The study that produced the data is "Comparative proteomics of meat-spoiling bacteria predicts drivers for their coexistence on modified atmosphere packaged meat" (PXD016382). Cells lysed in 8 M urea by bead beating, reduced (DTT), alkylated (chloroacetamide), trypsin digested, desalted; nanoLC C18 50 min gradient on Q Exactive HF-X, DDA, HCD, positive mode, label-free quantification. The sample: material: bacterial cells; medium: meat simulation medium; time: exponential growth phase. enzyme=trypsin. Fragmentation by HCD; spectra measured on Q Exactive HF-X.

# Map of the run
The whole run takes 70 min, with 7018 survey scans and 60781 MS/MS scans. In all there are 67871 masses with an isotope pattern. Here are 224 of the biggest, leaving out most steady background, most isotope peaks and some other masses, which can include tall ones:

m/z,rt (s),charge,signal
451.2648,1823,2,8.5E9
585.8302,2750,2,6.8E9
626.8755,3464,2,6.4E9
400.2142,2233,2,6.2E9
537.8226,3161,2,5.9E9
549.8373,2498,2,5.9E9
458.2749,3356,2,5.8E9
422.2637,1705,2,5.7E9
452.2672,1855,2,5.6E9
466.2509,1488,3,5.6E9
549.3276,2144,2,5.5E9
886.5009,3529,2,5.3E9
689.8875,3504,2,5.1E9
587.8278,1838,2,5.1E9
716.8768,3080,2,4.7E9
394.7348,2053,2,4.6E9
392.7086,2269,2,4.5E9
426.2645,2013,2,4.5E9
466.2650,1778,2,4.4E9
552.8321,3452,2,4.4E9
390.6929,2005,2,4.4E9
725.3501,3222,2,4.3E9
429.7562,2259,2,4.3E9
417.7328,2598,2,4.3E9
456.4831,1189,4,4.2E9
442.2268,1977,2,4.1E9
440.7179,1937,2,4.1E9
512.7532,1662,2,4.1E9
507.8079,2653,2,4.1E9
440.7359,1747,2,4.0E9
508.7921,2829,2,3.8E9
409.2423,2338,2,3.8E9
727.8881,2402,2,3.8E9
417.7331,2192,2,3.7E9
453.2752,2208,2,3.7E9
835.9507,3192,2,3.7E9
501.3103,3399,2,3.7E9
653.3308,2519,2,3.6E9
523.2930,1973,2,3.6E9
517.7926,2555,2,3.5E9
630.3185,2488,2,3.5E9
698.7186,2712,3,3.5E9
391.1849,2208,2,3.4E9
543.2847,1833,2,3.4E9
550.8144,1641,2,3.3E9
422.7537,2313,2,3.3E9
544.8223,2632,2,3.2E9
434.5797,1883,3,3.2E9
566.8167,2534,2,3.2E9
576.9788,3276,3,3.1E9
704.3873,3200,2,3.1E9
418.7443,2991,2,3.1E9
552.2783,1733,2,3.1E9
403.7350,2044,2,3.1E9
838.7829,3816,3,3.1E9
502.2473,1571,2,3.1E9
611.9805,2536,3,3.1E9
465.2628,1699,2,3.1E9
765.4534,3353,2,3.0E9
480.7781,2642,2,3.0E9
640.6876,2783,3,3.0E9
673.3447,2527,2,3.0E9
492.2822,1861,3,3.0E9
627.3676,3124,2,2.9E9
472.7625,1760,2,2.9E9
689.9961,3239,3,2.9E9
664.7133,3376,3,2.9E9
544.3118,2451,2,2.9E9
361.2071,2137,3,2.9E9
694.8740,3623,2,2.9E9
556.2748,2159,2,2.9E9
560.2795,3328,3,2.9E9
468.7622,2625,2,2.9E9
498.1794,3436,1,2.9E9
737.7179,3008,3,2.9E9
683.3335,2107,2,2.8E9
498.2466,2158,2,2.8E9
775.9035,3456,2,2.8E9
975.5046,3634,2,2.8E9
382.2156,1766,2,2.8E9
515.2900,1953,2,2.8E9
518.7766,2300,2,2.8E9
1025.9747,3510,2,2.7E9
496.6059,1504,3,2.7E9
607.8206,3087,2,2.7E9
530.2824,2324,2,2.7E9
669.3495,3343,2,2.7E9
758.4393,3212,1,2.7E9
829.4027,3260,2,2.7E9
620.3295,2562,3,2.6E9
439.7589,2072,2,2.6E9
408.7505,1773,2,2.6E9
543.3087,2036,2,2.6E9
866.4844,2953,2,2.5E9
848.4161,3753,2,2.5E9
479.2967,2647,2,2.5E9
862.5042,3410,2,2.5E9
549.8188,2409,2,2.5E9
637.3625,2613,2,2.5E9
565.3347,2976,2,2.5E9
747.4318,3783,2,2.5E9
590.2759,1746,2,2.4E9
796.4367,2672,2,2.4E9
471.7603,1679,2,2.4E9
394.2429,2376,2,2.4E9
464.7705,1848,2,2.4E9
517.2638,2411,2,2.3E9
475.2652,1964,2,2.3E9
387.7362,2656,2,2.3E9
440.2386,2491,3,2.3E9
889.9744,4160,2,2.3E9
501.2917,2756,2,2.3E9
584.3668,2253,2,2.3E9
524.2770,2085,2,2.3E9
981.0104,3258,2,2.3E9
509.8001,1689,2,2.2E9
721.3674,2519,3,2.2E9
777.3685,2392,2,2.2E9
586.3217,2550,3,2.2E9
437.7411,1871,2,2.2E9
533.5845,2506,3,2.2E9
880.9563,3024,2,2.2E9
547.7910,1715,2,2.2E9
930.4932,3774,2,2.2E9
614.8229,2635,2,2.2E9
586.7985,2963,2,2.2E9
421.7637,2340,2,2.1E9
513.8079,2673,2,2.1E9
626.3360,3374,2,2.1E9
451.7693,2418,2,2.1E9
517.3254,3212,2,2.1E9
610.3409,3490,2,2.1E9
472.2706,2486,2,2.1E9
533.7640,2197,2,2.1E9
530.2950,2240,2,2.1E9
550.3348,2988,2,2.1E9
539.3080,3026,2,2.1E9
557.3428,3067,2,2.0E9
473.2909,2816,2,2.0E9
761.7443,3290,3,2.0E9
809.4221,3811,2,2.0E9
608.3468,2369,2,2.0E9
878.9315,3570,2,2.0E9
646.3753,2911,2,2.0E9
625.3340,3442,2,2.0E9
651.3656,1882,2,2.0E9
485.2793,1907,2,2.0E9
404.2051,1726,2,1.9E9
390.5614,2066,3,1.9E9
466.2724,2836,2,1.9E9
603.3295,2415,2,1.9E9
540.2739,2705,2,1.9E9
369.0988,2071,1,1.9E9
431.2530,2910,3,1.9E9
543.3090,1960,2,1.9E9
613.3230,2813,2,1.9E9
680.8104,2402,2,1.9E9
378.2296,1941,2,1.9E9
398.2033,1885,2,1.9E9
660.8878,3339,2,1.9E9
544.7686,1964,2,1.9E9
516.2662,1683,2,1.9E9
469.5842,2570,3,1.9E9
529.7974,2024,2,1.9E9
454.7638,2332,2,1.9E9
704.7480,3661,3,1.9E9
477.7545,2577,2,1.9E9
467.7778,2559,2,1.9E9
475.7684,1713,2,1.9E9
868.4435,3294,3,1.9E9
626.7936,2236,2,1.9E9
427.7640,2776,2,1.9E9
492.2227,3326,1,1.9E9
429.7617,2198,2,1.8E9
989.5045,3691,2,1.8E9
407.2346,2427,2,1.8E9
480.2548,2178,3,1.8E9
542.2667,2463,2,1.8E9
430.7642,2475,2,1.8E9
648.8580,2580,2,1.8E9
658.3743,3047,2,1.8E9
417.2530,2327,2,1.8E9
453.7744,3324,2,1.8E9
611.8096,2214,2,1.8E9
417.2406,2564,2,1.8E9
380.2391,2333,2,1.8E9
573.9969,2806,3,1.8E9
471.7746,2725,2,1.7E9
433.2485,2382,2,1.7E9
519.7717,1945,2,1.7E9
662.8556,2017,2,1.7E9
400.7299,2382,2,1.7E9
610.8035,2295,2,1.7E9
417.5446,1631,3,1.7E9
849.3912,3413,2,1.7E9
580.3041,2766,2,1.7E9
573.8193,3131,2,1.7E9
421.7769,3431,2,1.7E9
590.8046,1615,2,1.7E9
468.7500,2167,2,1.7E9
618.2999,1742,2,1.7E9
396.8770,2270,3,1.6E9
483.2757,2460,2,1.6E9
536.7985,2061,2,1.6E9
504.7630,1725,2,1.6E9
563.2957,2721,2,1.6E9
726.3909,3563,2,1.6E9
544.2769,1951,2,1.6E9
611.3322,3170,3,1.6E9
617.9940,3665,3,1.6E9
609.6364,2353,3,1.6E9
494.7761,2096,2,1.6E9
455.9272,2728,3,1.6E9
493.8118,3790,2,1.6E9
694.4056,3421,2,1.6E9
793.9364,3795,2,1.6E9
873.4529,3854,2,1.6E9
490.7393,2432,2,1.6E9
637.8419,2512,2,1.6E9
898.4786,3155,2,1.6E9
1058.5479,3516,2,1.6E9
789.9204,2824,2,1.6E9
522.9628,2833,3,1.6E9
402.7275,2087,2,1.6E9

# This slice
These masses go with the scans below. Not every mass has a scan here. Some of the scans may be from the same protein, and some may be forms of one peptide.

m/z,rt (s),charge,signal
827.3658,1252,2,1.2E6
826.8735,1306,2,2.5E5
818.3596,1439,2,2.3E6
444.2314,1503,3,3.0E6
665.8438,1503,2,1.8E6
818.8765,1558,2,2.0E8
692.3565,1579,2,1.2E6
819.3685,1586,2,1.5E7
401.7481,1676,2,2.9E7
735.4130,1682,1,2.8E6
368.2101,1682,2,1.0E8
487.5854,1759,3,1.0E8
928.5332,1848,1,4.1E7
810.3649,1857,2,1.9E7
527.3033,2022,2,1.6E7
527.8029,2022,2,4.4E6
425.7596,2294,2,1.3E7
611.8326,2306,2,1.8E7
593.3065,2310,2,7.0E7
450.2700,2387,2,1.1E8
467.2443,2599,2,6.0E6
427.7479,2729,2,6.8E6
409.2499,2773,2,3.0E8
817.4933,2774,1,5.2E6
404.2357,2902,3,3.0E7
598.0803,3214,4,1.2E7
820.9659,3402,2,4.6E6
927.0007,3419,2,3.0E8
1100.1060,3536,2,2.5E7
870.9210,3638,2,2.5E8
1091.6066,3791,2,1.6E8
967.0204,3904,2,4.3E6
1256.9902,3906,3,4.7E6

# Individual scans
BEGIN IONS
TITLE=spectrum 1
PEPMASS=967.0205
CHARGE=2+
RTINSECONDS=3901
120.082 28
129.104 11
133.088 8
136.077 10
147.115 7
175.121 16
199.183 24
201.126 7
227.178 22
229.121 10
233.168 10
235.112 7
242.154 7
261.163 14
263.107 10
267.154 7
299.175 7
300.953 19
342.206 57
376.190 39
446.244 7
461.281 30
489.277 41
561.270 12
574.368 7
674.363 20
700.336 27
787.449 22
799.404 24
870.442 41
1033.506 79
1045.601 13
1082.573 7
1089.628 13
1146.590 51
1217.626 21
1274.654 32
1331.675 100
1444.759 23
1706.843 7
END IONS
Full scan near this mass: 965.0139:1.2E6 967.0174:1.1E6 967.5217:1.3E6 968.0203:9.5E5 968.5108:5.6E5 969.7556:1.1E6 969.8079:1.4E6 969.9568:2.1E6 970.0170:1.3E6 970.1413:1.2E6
Putative peptide: ILDFLGGAIYAVN[-17.0265]GEIER
Certainty: 70%
From: Cell division protein SepF (sepF, A0AB35FY85), if the peptide is right
Interpreted peaks:
175.12	y1 +R
700.34	y6
799.40	y7 +V
870.44	y8 +A
1033.51	y9 +Y
1146.59	y10 +I
1217.63	y11 +A
1274.65	y12 +G
1331.68	y13 +G
1444.76	y14 +L
227.18	b2 +IL
342.21	b3 +D
489.28	b4 +F
787.45	b8
199.18	a2
461.28	a4
201.13	int. LD-CO
229.12	int. LD
233.17	int. FL-CO
235.11	int. YA
242.15	int. GAI
261.16	int. FL
263.11	int. DF
299.18	int. LGGA
376.19	int. LDF
120.08	immonium F
136.08	immonium Y

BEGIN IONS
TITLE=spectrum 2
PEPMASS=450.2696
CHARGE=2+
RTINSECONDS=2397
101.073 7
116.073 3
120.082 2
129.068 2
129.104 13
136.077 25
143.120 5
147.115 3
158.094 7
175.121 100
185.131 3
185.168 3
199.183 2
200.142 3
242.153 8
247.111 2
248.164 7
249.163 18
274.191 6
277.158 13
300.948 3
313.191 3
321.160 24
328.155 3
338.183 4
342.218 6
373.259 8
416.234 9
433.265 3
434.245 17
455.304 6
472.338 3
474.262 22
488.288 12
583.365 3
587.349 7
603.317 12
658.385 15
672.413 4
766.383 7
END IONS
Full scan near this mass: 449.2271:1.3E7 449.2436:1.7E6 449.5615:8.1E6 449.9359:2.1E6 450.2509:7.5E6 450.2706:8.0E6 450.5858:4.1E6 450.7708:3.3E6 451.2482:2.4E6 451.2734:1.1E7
Putative peptide: AGIALPETK
Certainty: 99%
From: Acetyltransferase (KII88_07050, A0AB35G0K4)
Interpreted peaks:
147.12	y1 +K
248.16	y2 +T
474.26	y4 +PE
587.35	y5 +L
658.39	y6 +A
129.07	b2 +AG
242.15	b3 +I
313.19	b4 +A
129.10	y1-H2O
101.07	a2

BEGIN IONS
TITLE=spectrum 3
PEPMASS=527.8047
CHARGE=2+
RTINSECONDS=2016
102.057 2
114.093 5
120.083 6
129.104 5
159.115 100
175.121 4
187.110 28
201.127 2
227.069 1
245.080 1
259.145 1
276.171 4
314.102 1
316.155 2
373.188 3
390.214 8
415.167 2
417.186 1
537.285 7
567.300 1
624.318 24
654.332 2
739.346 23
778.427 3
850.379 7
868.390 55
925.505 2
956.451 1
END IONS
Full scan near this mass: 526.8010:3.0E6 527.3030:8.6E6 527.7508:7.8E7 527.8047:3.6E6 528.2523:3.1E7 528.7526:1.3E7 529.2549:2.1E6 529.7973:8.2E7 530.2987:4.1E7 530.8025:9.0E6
Putative peptide: KFYQLQAR isolated at M+1
Certainty: 80%
From: Multidrug ABC transporter permease (KII88_04725, A0AB35FYY4), if the peptide is right
Interpreted peaks:
175.12	y1 +R
778.43	y6
925.51	y7 +F
276.17	b2 +KF
567.30	b4 +YQ
259.15	b2-NH3
120.08	immonium F

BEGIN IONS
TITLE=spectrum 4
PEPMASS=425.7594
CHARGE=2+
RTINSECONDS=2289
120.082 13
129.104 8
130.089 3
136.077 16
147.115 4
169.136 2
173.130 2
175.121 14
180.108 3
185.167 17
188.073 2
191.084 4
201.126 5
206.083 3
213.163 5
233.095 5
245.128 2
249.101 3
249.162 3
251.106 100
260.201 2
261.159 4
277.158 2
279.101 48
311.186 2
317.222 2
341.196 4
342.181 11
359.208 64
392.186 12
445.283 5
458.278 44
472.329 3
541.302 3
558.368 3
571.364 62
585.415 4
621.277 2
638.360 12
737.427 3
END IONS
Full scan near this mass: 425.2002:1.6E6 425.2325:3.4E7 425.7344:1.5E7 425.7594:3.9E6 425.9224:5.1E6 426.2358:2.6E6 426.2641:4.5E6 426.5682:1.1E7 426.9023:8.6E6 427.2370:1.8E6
Putative peptide: IVSAYGLK
Certainty: 90%
From: Acetyltransferase (KII88_07050, A0AB35G0K4)
Interpreted peaks:
147.12	y1 +K
260.20	y2 +L
317.22	y3 +G
638.36	y6 +SAY
737.43	y7 +V
213.16	b2 +IV
129.10	y1-H2O
130.09	y1-NH3
185.17	a2
136.08	immonium Y

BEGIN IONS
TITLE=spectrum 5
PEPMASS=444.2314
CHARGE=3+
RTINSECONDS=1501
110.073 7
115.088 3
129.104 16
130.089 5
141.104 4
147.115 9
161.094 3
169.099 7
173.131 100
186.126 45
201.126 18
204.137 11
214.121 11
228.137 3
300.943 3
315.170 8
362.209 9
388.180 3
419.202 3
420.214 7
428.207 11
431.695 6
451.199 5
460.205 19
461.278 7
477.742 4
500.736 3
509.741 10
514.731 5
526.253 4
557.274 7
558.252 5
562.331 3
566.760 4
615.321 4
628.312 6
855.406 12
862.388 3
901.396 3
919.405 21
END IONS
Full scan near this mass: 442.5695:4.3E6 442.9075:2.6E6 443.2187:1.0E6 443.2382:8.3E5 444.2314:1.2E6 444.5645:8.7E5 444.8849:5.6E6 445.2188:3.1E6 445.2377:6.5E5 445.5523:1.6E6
Putative peptide: TSDHLNTTVSQK
Certainty: 90%
From: DUF1211 domain-containing protein (C122C_0073, A0A9Q3XSX6)
Interpreted peaks:
147.12	y1 +K
362.21	y3 +SQ
461.28	y4 +V
615.32	y11^2
130.09	y1-NH3
161.09	a2
110.07	immonium H

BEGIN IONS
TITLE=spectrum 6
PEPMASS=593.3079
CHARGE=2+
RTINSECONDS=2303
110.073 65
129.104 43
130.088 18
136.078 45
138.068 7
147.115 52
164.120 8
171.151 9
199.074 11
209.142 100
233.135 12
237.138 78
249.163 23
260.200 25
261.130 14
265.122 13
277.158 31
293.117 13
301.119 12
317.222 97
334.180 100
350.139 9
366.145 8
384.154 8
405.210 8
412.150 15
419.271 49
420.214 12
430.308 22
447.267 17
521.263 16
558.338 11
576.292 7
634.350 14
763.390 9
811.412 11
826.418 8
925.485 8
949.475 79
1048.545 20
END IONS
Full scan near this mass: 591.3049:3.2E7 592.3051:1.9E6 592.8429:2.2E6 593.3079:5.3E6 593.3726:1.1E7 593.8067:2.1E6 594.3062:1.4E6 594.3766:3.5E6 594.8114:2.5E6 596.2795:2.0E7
Putative peptide: HVWELTGTDK
Certainty: 99%
From: Iron-containing alcohol dehydrogenase (KII88_06245, A0AB35G025)
Interpreted peaks:
147.12	y1 +K
420.21	y4 +GTD
521.26	y5 +T
634.35	y6 +L
763.39	y7 +E
949.48	y8 +W
1048.55	y9 +V
237.14	b2 +HV
129.10	y1-H2O
130.09	y1-NH3
405.21	b3-H2O
209.14	a2
110.07	immonium H

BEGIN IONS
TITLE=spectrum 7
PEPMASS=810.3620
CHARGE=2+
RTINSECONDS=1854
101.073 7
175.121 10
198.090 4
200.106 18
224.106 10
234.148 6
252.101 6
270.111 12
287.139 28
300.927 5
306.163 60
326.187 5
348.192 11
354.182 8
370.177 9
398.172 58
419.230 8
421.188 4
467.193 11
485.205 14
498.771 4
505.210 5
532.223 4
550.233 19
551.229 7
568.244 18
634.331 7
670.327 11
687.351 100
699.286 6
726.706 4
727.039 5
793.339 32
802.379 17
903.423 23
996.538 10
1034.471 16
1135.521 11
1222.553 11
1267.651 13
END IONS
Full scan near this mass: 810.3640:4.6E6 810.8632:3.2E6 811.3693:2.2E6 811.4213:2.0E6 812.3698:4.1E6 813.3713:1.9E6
Putative peptide: [-17.0265]-QSAQSTMTDPGNANSK
Certainty: 99%
From: Cell division protein SepF (sepF, A0AB35FY85)
Interpreted peaks:
234.15	y2 +SK
348.19	y3 +N
419.23	y4 +A
687.35	y7 +PGN
802.38	y8 +D
903.42	y9 +T
1034.47	y10 +M
1135.52	y11 +T
1222.55	y12 +S
270.11	b3 +[-17.0265]-QSA
398.17	b4 +Q
485.21	b5 +S
670.33	y7-NH3
252.10	b3-H2O
467.19	b5-H2O
568.24	b6-H2O
699.29	b7-H2O
370.18	a4
200.11	int. AQ
287.14	int. SAQ
101.07	immonium Q

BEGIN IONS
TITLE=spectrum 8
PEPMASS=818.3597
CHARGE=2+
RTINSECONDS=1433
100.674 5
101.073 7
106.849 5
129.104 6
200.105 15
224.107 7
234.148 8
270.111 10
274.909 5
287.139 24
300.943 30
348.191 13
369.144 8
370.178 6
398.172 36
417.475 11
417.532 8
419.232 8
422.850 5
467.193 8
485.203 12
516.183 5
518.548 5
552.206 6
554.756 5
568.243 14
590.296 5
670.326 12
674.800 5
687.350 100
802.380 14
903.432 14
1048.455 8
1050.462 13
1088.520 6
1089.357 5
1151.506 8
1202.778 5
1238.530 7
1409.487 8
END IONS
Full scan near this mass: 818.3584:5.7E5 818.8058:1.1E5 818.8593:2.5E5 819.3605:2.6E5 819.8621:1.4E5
Relative to scan 7, the neutral mass is about 16.00 Da heavier. Shared peaks include scan 7's b4, b5, y2, y3, y4, y7, y8 and y9. Shifted by that mass: scan 7's y10 to 1050.46, y11 to 1151.51, y12 to 1238.53.
Putative peptide: [-17.0265]-QSAQSTM[+15.9949]TDPGNANSK
Certainty: 99%
From: Cell division protein SepF (sepF, A0AB35FY85)
Interpreted peaks:
234.15	y2 +SK
348.19	y3 +N
419.23	y4 +A
590.30	y6 +GN
687.35	y7 +P
802.38	y8 +D
903.43	y9 +T
1050.46	y10 +M[+15.9949]
1151.51	y11 +T
1238.53	y12 +S
270.11	b3 +[-17.0265]-QSA
398.17	b4 +Q
485.20	b5 +S
129.10	y1-H2O
670.33	y7-NH3
674.80	y13-H2O^2
467.19	b5-H2O
568.24	b6-H2O
370.18	a4
200.11	int. AQ
287.14	int. SAQ
101.07	immonium Q

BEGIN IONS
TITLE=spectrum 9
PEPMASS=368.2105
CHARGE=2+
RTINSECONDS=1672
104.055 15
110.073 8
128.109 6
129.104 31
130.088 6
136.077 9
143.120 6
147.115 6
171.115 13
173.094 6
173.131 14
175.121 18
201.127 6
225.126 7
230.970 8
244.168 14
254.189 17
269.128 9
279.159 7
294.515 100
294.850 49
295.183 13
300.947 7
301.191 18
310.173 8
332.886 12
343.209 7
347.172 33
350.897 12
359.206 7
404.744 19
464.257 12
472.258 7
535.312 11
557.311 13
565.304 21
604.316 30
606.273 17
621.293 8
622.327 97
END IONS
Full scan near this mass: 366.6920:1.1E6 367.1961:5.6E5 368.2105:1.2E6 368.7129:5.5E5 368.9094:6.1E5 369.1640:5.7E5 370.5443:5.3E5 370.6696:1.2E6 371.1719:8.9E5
Putative peptide: LGTYGPK
Certainty: 99%
From: Iron-containing alcohol dehydrogenase (KII88_06245, A0AB35G025)
Interpreted peaks:
147.12	y1 +K
244.17	y2 +P
301.19	y3 +G
464.26	y4 +Y
565.30	y5 +T
622.33	y6 +G
171.12	b2 +LG
129.10	y1-H2O
130.09	y1-NH3
604.32	y6-H2O
143.12	a2
359.21	precursor-H2O^2
136.08	immonium Y

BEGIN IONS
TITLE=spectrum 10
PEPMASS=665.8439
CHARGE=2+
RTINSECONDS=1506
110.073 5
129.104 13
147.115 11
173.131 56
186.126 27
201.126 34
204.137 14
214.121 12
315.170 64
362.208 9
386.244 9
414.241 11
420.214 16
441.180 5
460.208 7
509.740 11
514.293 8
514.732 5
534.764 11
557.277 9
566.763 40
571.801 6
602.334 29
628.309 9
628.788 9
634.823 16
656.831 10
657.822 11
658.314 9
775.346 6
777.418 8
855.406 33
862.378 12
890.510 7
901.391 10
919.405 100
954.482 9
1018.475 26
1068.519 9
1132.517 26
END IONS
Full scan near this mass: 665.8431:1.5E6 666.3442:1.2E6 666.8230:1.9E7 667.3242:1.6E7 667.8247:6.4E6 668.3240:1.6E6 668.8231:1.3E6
Putative peptide: TSDHLNTTVSQK
Certainty: 90%
From: DUF1211 domain-containing protein (C122C_0073, A0A9Q3XSX6)
Interpreted peaks:
147.12	y1 +K
362.21	y3 +SQ
777.42	y7
890.51	y8 +L
514.29	y9^2 +H
571.80	y10^2 +D
441.18	b4
129.10	y1-H2O
656.83	precursor-H2O^2
110.07	immonium H
Probably co-isolated: SLNVGSM[+15.9949]AHSEGK (2+), giving b2 201.13, y2 204.14, b3 315.17, b4 414.24, y4 420.21, y5 557.28, y6 628.31, y7 775.35, y8 862.38, y9 919.41, y10 1018.48, y11 1132.52

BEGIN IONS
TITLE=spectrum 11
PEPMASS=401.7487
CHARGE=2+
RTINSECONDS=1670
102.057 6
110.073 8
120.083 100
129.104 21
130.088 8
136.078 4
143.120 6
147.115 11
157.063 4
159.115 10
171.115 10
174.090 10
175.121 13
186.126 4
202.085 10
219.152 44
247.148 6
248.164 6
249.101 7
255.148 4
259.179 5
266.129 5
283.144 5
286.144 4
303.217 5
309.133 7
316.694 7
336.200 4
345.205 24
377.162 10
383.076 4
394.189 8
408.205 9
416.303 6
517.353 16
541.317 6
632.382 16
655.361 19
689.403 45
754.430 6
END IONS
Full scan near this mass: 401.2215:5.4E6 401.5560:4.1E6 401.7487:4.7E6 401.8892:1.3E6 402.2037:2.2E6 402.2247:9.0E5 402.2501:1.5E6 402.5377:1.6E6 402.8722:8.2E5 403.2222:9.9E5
Putative peptide: LGDTIKR
Certainty: 99%
From: Cell division protein SepF (sepF, A0AB35FY85)
Interpreted peaks:
175.12	y1 +R
303.22	y2 +K
416.30	y3 +I
517.35	y4 +T
259.18	y4^2
632.38	y5 +D
316.69	y5^2
689.40	y6 +G
345.21	y6^2
171.12	b2 +LG
286.14	b3 +D
336.20	y6-H2O^2
143.12	a2

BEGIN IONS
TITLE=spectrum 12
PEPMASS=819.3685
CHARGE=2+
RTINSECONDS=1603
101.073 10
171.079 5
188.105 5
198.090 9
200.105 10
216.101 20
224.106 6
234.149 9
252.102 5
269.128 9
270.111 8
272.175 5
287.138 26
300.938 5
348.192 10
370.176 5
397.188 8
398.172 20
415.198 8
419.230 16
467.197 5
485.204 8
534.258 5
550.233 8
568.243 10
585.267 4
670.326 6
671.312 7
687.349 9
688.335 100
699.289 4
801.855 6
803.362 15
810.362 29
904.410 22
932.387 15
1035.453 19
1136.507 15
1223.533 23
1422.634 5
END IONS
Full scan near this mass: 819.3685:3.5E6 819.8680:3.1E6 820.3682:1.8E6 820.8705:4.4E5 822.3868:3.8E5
Relative to scan 7, this peptide measures about 18.01 Da heavier. Shared peaks include scan 7's y2, y3 and y4.
Putative peptide: QSAQSTMTDPGN[+0.9840]ANSK
Certainty: 99%
From: Cell division protein SepF (sepF, A0AB35FY85)
Interpreted peaks:
234.15	y2 +SK
348.19	y3 +N
419.23	y4 +A
534.26	y5 +N[+0.9840]
688.34	y7 +PG
803.36	y8 +D
904.41	y9 +T
1035.45	y10 +M
1136.51	y11 +T
1223.53	y12 +S
1422.63	y14 +AQ
216.10	b2 +QS
287.14	b3 +A
415.20	b4 +Q
670.33	y7-H2O
671.31	y7-NH3
198.09	b2-H2O
269.13	b3-H2O
270.11	b3-NH3
397.19	b4-H2O
398.17	b4-NH3
485.20	b5-NH3
585.27	b6-H2O
932.39	b9-H2O
101.07	a1
188.11	a2
810.36	precursor-H2O^2
200.11	int. AQ

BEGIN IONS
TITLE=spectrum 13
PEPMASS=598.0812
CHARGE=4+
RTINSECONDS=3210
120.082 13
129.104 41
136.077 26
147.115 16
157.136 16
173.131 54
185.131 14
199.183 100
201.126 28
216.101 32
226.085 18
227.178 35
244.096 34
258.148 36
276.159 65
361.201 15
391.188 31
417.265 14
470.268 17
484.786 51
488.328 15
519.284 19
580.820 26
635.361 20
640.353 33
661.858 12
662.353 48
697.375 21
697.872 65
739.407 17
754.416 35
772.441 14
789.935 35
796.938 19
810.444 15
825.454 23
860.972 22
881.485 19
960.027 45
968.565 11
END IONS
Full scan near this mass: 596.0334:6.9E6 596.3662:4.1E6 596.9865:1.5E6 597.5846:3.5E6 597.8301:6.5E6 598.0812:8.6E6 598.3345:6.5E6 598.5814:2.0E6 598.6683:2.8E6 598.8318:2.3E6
Putative peptide: unassigned

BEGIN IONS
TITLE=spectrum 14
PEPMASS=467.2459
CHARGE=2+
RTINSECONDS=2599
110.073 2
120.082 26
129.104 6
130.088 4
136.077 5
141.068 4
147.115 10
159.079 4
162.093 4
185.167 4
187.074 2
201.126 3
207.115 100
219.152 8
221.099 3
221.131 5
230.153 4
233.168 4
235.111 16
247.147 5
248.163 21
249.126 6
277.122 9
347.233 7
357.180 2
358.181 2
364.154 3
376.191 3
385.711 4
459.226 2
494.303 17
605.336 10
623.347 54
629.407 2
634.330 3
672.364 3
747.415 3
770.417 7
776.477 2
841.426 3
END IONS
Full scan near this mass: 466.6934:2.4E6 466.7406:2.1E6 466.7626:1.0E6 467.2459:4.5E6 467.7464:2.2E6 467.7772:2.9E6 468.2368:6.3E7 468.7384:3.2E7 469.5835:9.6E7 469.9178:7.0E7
Putative peptide: ADLDQIMK
Certainty: 90%
From: Acetyltransferase (KII88_07050, A0AB35G0K4)
Interpreted peaks:
147.12	y1 +K
634.33	y5
747.42	y6 +L
187.07	b2 +AD
129.10	y1-H2O
130.09	y1-NH3
159.08	a2

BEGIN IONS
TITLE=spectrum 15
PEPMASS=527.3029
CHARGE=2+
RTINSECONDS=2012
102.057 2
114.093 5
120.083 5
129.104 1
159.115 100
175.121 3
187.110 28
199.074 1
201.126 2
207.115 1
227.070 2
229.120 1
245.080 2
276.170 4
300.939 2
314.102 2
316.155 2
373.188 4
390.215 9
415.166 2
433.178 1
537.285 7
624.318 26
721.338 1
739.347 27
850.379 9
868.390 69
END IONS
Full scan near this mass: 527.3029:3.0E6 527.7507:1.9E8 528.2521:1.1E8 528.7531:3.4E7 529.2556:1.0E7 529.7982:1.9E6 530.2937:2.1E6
Putative peptide: unidentified

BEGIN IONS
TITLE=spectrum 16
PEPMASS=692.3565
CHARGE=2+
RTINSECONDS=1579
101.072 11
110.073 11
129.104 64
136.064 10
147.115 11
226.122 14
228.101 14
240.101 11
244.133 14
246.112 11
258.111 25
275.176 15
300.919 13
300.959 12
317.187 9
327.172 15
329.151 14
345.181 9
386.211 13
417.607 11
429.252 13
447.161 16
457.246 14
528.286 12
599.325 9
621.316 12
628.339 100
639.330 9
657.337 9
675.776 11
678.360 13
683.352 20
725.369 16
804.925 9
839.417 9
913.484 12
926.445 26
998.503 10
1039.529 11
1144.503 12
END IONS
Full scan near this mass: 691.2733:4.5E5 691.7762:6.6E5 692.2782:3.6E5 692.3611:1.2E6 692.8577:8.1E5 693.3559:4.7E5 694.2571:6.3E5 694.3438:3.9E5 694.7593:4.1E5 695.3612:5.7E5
Putative peptide: TGSVISNPDTHQK
Certainty: 99%
From: Iron-containing alcohol dehydrogenase (KII88_06245, A0AB35G025)
Interpreted peaks:
147.12	y1 +K
275.18	y2 +Q
725.37	y6
839.42	y7 +N
926.45	y8 +S
1039.53	y9 +I
246.11	b3 +TGS
345.18	b4 +V
129.10	y1-H2O
228.10	b3-H2O
327.17	b4-H2O
317.19	a4
683.35	precursor-H2O^2
226.12	int. GSV-H2O
244.13	int. GSV
101.07	immonium Q
110.07	immonium H

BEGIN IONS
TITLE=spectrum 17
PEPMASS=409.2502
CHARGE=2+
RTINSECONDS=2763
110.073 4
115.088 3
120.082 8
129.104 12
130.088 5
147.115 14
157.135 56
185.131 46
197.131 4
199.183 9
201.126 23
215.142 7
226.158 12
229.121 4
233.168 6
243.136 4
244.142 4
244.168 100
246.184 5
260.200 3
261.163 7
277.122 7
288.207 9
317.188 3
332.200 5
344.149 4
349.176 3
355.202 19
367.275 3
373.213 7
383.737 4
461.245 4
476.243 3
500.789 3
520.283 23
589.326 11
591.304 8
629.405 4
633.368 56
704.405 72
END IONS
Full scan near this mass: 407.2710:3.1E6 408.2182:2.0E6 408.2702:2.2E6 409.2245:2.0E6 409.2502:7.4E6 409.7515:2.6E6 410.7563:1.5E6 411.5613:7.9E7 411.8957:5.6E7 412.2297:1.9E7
Putative peptide: IALFEPK
Certainty: 99%
From: Cell division protein SepF (sepF, A0AB35FY85)
Interpreted peaks:
147.12	y1 +K
244.17	y2 +P
373.21	y3 +E
520.28	y4 +F
633.37	y5 +L
317.19	y5^2
704.41	y6 +A
185.13	b2 +IA
129.10	y1-H2O
130.09	y1-NH3
226.16	y2-H2O
355.20	y3-H2O
157.14	a2
233.17	int. LF-CO
261.16	int. LF
277.12	int. FE
332.20	int. ALF
461.25	int. ALFE
120.08	immonium F

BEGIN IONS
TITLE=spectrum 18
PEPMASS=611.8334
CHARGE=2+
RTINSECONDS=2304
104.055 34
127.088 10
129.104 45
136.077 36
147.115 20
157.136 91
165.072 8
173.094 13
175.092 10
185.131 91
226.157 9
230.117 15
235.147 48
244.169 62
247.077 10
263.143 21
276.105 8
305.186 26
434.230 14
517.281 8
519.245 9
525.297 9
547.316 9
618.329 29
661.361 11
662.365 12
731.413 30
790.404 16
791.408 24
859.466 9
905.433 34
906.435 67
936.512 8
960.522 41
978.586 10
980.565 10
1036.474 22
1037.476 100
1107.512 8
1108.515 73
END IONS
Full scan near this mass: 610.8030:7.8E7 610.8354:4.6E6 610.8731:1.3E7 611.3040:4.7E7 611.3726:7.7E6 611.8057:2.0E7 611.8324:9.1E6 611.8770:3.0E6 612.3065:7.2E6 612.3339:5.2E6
Putative peptide: YVTQLTEVNR
Certainty: 99%
From: Magnesium transporter CorA family protein (KII88_03990, A0AB35FYD9)
Interpreted peaks:
517.28	y4
618.33	y5 +T
731.41	y6 +L
859.47	y7 +Q
960.52	y8 +T
263.14	b2 +YV
235.15	a2
136.08	immonium Y
Probably co-isolated: IAMDENLEGTK (2+), giving y1 147.12, b2 185.13, y3 305.19, y4 434.23, y5 547.32, y6 661.36, y7 790.40, y8 905.43, y9 1036.47, y10 1107.51

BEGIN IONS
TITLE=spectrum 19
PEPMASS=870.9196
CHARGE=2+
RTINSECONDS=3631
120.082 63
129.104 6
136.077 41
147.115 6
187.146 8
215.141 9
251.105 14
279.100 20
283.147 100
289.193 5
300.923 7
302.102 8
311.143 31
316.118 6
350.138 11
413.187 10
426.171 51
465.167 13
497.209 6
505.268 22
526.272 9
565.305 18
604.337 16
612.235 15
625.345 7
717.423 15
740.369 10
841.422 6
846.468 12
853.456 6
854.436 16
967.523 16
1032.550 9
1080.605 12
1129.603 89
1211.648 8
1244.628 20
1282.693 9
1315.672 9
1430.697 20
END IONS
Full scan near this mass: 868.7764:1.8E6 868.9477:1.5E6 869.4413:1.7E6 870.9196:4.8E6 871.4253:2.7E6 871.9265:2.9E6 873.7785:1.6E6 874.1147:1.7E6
Putative peptide: FYDADPWELVTDAAK
Certainty: 99%
From: Iron-containing alcohol dehydrogenase (KII88_06245, A0AB35G025)
Interpreted peaks:
147.12	y1 +K
289.19	y3 +AA
505.27	y5 +TD
604.34	y6 +V
717.42	y7 +L
846.47	y8 +E
1032.55	y9 +W
1129.60	y10 +P
565.31	y10^2
1244.63	y11 +D
1315.67	y12 +A
1430.70	y13 +D
311.14	b2 +FY
426.17	b3 +D
497.21	b4 +A
612.24	b5 +D
129.10	y1-H2O
283.15	a2
251.11	int. YD-CO
279.10	int. YD
302.10	int. DAD
350.14	int. YDA
413.19	int. PWE
465.17	int. YDAD
526.27	int. PWEL
625.35	int. PWELV
120.08	immonium F
136.08	immonium Y

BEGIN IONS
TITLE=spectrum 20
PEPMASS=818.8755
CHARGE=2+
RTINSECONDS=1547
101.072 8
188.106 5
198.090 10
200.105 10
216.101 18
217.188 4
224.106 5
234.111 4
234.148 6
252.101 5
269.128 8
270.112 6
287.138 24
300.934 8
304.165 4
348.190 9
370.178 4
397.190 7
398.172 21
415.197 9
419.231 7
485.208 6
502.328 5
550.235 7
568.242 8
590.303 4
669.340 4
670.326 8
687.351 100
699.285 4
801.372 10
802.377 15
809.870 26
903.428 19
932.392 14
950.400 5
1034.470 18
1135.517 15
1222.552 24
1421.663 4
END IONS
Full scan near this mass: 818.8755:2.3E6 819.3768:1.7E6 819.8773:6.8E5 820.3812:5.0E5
Compared with scan 12, this peptide measures about 0.99 Da lighter. Shared peaks include that scan's b2, b3, b4, y2, y3 and y4. Shifted by that mass: scan 12's y7 to 687.35, y8 to 802.38, y9 to 903.43, y10 to 1034.47, y11 to 1135.52.
Putative peptide: QSAQSTMTDPGNANSK
Certainty: 99%
From: Cell division protein SepF (sepF, A0AB35FY85)
Interpreted peaks:
234.15	y2 +SK
348.19	y3 +N
419.23	y4 +A
687.35	y7 +PGN
802.38	y8 +D
903.43	y9 +T
1034.47	y10 +M
1135.52	y11 +T
1222.55	y12 +S
216.10	b2 +QS
287.14	b3 +A
415.20	b4 +Q
950.40	b9
669.34	y7-H2O
670.33	y7-NH3
198.09	b2-H2O
269.13	b3-H2O
270.11	b3-NH3
397.19	b4-H2O
398.17	b4-NH3
485.21	b5-NH3
932.39	b9-H2O
101.07	a1
188.11	a2
809.87	precursor-H2O^2
200.11	int. AQ

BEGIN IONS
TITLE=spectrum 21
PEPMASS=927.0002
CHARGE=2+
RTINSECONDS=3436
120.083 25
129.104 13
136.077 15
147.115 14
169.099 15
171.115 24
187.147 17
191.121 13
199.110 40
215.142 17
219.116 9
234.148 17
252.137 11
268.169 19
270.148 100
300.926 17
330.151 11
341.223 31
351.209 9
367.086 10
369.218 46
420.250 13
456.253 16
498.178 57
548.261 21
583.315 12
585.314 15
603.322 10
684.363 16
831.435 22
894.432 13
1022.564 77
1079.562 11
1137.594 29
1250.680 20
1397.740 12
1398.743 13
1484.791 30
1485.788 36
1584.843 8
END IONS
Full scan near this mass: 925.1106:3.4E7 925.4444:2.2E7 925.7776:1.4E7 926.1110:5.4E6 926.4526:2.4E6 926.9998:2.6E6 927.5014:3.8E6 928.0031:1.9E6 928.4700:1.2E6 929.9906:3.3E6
Putative peptide: TPAVSFLDPQLTYSVSK
Certainty: 99%
From: Iron-containing alcohol dehydrogenase (KII88_06245, A0AB35G025)
Interpreted peaks:
147.12	y1 +K
234.15	y2 +S
420.25	y4 +SV
583.32	y5 +Y
684.36	y6 +T
1022.56	y9 +PQL
1137.59	y10 +D
1250.68	y11 +L
1397.74	y12 +F
1484.79	y13 +S
199.11	b2 +TP
270.15	b3 +A
369.22	b4 +V
456.25	b5 +S
603.32	b6 +F
831.44	b8 +LD
129.10	y1-H2O
252.14	b3-H2O
351.21	b4-H2O
585.31	b6-H2O
171.12	a2
341.22	a4
169.10	int. PA
187.15	int. LT-CO
215.14	int. LT
268.17	int. PAV
120.08	immonium F
136.08	immonium Y
1398.74	y12 iso1
1485.79	y13 iso1

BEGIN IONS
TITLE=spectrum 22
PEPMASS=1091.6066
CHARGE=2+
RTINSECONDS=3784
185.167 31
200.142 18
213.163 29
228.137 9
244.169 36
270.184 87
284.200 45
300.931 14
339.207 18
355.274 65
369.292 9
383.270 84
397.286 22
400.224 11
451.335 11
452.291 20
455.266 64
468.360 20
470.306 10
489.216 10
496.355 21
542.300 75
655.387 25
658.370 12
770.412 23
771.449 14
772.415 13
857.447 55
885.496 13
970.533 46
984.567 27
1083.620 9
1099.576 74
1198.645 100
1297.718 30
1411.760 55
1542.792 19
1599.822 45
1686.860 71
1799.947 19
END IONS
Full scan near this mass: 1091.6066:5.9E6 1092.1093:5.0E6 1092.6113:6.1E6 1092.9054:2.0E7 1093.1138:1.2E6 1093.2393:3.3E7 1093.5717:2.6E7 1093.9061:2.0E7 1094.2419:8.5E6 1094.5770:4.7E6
Putative peptide: VIGLLSGMNVVELSDISPNPK
Certainty: 99%
From: Iron-containing alcohol dehydrogenase (KII88_06245, A0AB35G025)
Interpreted peaks:
244.17	y2 +PK
455.27	y4 +PN
542.30	y5 +S
655.39	y6 +I
770.41	y7 +D
857.45	y8 +S
970.53	y9 +L
1099.58	y10 +E
1198.65	y11 +V
1297.72	y12 +V
1411.76	y13 +N
1542.79	y14 +M
1599.82	y15 +G
1686.86	y16 +S
1799.95	y17 +L
213.16	b2 +VI
270.18	b3 +G
383.27	b4 +L
496.36	b5 +L
771.45	b8 +SGM
885.50	b9 +N
984.57	b10 +V
185.17	a2
355.27	a4
468.36	a5
284.20	int. IGL
397.29	int. IGLL

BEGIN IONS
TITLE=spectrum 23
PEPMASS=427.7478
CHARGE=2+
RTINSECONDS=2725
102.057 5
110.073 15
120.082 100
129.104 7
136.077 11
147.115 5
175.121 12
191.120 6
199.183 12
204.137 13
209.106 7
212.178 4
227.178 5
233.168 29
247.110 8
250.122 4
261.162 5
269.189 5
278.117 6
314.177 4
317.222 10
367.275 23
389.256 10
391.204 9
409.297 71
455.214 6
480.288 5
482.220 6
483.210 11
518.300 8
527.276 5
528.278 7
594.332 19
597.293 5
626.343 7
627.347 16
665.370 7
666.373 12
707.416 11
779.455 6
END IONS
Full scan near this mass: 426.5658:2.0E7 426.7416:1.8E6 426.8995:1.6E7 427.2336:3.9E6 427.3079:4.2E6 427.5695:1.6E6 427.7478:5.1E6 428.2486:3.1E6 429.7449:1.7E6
Putative peptide: FLNYLGK
Certainty: 99%
From: Acetyltransferase (KII88_07050, A0AB35G0K4)
Interpreted peaks:
147.12	y1 +K
204.14	y2 +G
317.22	y3 +L
480.29	y4 +Y
594.33	y5 +N
707.42	y6 +L
261.16	b2 +FL
129.10	y1-H2O
233.17	a2
250.12	int. NY-CO
278.12	int. NY
391.20	int. LNY
120.08	immonium F
136.08	immonium Y

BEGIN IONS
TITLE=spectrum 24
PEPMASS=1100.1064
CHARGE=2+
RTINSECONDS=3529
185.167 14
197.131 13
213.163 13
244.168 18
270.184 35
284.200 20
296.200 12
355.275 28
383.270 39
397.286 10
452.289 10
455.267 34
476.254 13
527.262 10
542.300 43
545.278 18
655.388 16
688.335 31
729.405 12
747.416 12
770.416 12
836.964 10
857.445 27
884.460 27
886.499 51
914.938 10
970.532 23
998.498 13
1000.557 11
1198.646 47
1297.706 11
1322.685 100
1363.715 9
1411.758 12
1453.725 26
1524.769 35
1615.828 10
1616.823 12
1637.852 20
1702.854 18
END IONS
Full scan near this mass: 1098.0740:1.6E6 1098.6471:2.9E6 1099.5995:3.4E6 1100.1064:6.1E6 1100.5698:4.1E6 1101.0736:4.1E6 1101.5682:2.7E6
Putative peptide: VIGLLSGM[+15.9949]NVVELSDISPNPK isolated at M+1
Certainty: 99%
From: Iron-containing alcohol dehydrogenase (KII88_06245, A0AB35G025)
Interpreted peaks:
244.17	y2 +PK
455.27	y4 +PN
542.30	y5 +S
655.39	y6 +I
770.42	y7 +D
857.45	y8 +S
970.53	y9 +L
1198.65	y11 +VE
1297.71	y12 +V
1411.76	y13 +N
1615.83	y15 +GM[+15.9949]
1702.85	y16 +S
213.16	b2 +VI
270.18	b3 +G
383.27	b4 +L
1000.56	b10
884.46	b9-NH3
185.17	a2
355.28	a4
284.20	int. IGL
397.29	int. IGLL
1616.82	y15 iso1

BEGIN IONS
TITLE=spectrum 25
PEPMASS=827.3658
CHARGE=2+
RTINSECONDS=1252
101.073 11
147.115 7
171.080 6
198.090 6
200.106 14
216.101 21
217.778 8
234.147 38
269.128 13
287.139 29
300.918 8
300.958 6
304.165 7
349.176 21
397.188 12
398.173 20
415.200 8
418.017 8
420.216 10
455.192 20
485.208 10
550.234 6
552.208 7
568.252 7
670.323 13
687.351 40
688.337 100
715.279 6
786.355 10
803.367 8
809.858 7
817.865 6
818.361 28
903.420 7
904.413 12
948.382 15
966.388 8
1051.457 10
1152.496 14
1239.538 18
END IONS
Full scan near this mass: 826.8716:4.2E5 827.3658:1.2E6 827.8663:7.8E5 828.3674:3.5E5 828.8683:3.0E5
Against scan 12, the neutral mass is about 15.99 Da heavier. Shared peaks include scan 12's b2, b3, b4, y2, y7, y8 and y9. Shifted by that mass: scan 12's y10 to 1051.46, y11 to 1152.50, y12 to 1239.54.
Putative peptide: QSAQSTM[+15.9949]TDPGNAN[+0.9840]SK
Certainty: 99%
From: Cell division protein SepF (sepF, A0AB35FY85)
Interpreted peaks:
147.12	y1 +K
234.15	y2 +S
349.18	y3 +N[+0.9840]
420.22	y4 +A
688.34	y7 +PGN
803.37	y8 +D
904.41	y9 +T
1051.46	y10 +M[+15.9949]
1152.50	y11 +T
1239.54	y12 +S
216.10	b2 +QS
287.14	b3 +A
415.20	b4 +Q
966.39	b9
670.32	y7-H2O
198.09	b2-H2O
269.13	b3-H2O
397.19	b4-H2O
398.17	b4-NH3
485.21	b5-NH3
948.38	b9-H2O
101.07	a1
818.36	precursor-H2O^2
200.11	int. AQ
455.19	int. PGNAN[+0.9840]

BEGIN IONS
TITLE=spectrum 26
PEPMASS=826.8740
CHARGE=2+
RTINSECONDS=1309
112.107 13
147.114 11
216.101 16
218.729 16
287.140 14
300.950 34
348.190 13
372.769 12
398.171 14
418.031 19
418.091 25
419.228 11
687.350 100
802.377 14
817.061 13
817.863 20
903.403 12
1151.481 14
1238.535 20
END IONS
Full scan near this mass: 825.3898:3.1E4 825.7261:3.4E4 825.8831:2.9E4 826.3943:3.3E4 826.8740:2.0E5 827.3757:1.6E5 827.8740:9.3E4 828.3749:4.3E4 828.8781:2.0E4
Relative to scan 25, the neutral mass is about 0.98 Da lighter. Recurring here: that scan's b2, b3 and y1. Moved by the same mass: that scan's y3 to 348.19, y4 to 419.23, y7 to 687.35, y8 to 802.38, y12 to 1238.54.
Putative peptide: QSAQSTM[+15.9949]TDPGNANSK
Certainty: 99%
From: Cell division protein SepF (sepF, A0AB35FY85)
Interpreted peaks:
147.11	y1 +K
348.19	y3 +NS
419.23	y4 +A
687.35	y7 +PGN
802.38	y8 +D
903.40	y9 +T
1238.54	y12 +STM[+15.9949]
216.10	b2 +QS
287.14	b3 +A
398.17	b4-NH3
817.86	precursor-H2O^2

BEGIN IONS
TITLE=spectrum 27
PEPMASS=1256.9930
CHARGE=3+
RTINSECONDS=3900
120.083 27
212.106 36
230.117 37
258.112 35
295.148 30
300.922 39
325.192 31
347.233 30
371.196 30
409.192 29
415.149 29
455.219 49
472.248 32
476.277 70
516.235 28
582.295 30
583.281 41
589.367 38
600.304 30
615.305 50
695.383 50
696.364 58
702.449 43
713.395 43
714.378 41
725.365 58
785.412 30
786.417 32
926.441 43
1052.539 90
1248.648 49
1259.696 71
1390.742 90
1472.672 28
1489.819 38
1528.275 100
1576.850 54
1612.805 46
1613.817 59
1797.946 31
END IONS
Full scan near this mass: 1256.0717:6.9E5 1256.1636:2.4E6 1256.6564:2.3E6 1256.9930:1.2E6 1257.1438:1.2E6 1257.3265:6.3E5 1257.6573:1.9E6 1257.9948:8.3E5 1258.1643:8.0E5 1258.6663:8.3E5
Putative peptide: QTIEQLPLVDILTLSATGTEM[+15.9949]NTGSVISNPDTHQK isolated at M+1
Certainty: 60%
From: Iron-containing alcohol dehydrogenase (KII88_06245, A0AB35G025), if the peptide is right
Interpreted peaks:
725.37	y6
926.44	y8 +SN
1528.28	y29^2
230.12	b2 +QT
472.25	b4 +IE
600.30	b5 +Q
713.40	b6 +L
212.11	b2-H2O
325.19	b3-H2O
455.22	b4-NH3
582.30	b5-H2O
583.28	b5-NH3
695.38	b6-H2O
696.36	b6-NH3
371.20	int. IEQ

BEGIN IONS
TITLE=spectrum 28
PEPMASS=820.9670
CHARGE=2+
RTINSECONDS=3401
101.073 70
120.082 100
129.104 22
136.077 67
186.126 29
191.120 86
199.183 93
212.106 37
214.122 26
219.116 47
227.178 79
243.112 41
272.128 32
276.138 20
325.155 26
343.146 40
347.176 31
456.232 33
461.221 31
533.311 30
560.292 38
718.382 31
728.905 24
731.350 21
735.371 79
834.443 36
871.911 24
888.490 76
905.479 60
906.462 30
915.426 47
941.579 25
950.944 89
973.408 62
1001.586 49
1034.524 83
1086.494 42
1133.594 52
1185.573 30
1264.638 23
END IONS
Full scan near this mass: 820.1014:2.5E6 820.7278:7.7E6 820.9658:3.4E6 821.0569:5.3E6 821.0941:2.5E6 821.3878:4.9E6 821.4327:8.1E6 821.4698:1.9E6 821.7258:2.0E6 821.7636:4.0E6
Putative peptide: LAPNMLIGLGTNGEIK
Certainty: 60%
From: Acetyltransferase (KII88_07050, A0AB35G0K4), if the peptide is right
Interpreted peaks:
718.38	y7
888.49	y9 +GL
728.91	y14^2

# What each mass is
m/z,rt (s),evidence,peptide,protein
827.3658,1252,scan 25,QSAQSTM[+15.9949]TDPGNAN[+0.9840]SK,sepF
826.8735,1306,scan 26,QSAQSTM[+15.9949]TDPGNANSK,sepF
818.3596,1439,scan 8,[-17.0265]-QSAQSTM[+15.9949]TDPGNANSK,sepF
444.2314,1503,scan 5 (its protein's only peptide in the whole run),TSDHLNTTVSQK,DUF1211 domain-containing protein (A0A9Q3XSX6) (rests on one peptide)
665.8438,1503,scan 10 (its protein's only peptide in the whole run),TSDHLNTTVSQK,DUF1211 domain-containing protein (A0A9Q3XSX6) (rests on one peptide)
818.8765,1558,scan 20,QSAQSTMTDPGNANSK,sepF
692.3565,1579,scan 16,TGSVISNPDTHQK,Iron-containing alcohol dehydrogenase (A0AB35G025)
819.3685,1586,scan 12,QSAQSTMTDPGN[+0.9840]ANSK,sepF
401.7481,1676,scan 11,LGDTIKR,sepF
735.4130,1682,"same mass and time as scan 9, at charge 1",LGTYGPK,Iron-containing alcohol dehydrogenase (A0AB35G025)
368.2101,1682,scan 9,LGTYGPK,Iron-containing alcohol dehydrogenase (A0AB35G025)
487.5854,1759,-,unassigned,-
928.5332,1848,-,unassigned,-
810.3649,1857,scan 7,[-17.0265]-QSAQSTMTDPGNANSK,sepF
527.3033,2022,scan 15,unassigned,-
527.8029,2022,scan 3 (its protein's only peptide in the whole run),KFYQLQAR isolated at M+1 (uncertain),"Multidrug ABC transporter permease (A0AB35FYY4), if the peptide is right (rests on one peptide)"
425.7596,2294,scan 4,IVSAYGLK,Acetyltransferase (A0AB35G0K4)
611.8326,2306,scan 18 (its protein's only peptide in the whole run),YVTQLTEVNR,Magnesium transporter CorA family protein (A0AB35FYD9) (rests on one peptide)
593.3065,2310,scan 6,HVWELTGTDK,Iron-containing alcohol dehydrogenase (A0AB35G025)
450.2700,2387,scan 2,AGIALPETK,Acetyltransferase (A0AB35G0K4)
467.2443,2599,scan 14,ADLDQIMK,Acetyltransferase (A0AB35G0K4)
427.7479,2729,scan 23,FLNYLGK,Acetyltransferase (A0AB35G0K4)
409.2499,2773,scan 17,IALFEPK,sepF
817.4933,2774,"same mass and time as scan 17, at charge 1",IALFEPK,sepF
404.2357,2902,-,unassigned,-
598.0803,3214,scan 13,unassigned,-
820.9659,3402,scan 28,LAPNMLIGLGTNGEIK (uncertain),"Acetyltransferase (A0AB35G0K4), if the peptide is right"
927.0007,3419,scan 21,TPAVSFLDPQLTYSVSK,Iron-containing alcohol dehydrogenase (A0AB35G025)
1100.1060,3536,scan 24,VIGLLSGM[+15.9949]NVVELSDISPNPK isolated at M+1,Iron-containing alcohol dehydrogenase (A0AB35G025)
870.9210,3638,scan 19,FYDADPWELVTDAAK,Iron-containing alcohol dehydrogenase (A0AB35G025)
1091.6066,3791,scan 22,VIGLLSGMNVVELSDISPNPK,Iron-containing alcohol dehydrogenase (A0AB35G025)
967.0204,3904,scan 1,ILDFLGGAIYAVN[-17.0265]GEIER (uncertain),"sepF, if the peptide is right"
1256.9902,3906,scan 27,QTIEQLPLVDILTLSATGTEM[+15.9949]NTGSVISNPDTHQK isolated at M+1 (uncertain),"Iron-containing alcohol dehydrogenase (A0AB35G025), if the peptide is right"

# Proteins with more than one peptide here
- Scans 2, 4, 14 and 23: 4 peptides of Acetyltransferase (KII88_07050, A0AB35G0K4). These scans cover residues 292-298, 393-401, 444-451 and 528-535 of its 619 residues. Scan 28 may belong here too.
- Scans 6, 9, 16, 19, 21, 22 and 24: 6 peptides of Iron-containing alcohol dehydrogenase (KII88_06245, A0AB35G025). These scans cover residues 52-72, 111-125, 149-185 and 310-319 of its 394 residues. Scan 27 may belong here too.
- Scans 7, 8, 11, 12, 17, 20, 25 and 26: 3 peptides of Cell division protein SepF (sepF, A0AB35FY85). These scans cover residues 3-9 and 52-74 of its 153 residues. Scan 1 may belong here too.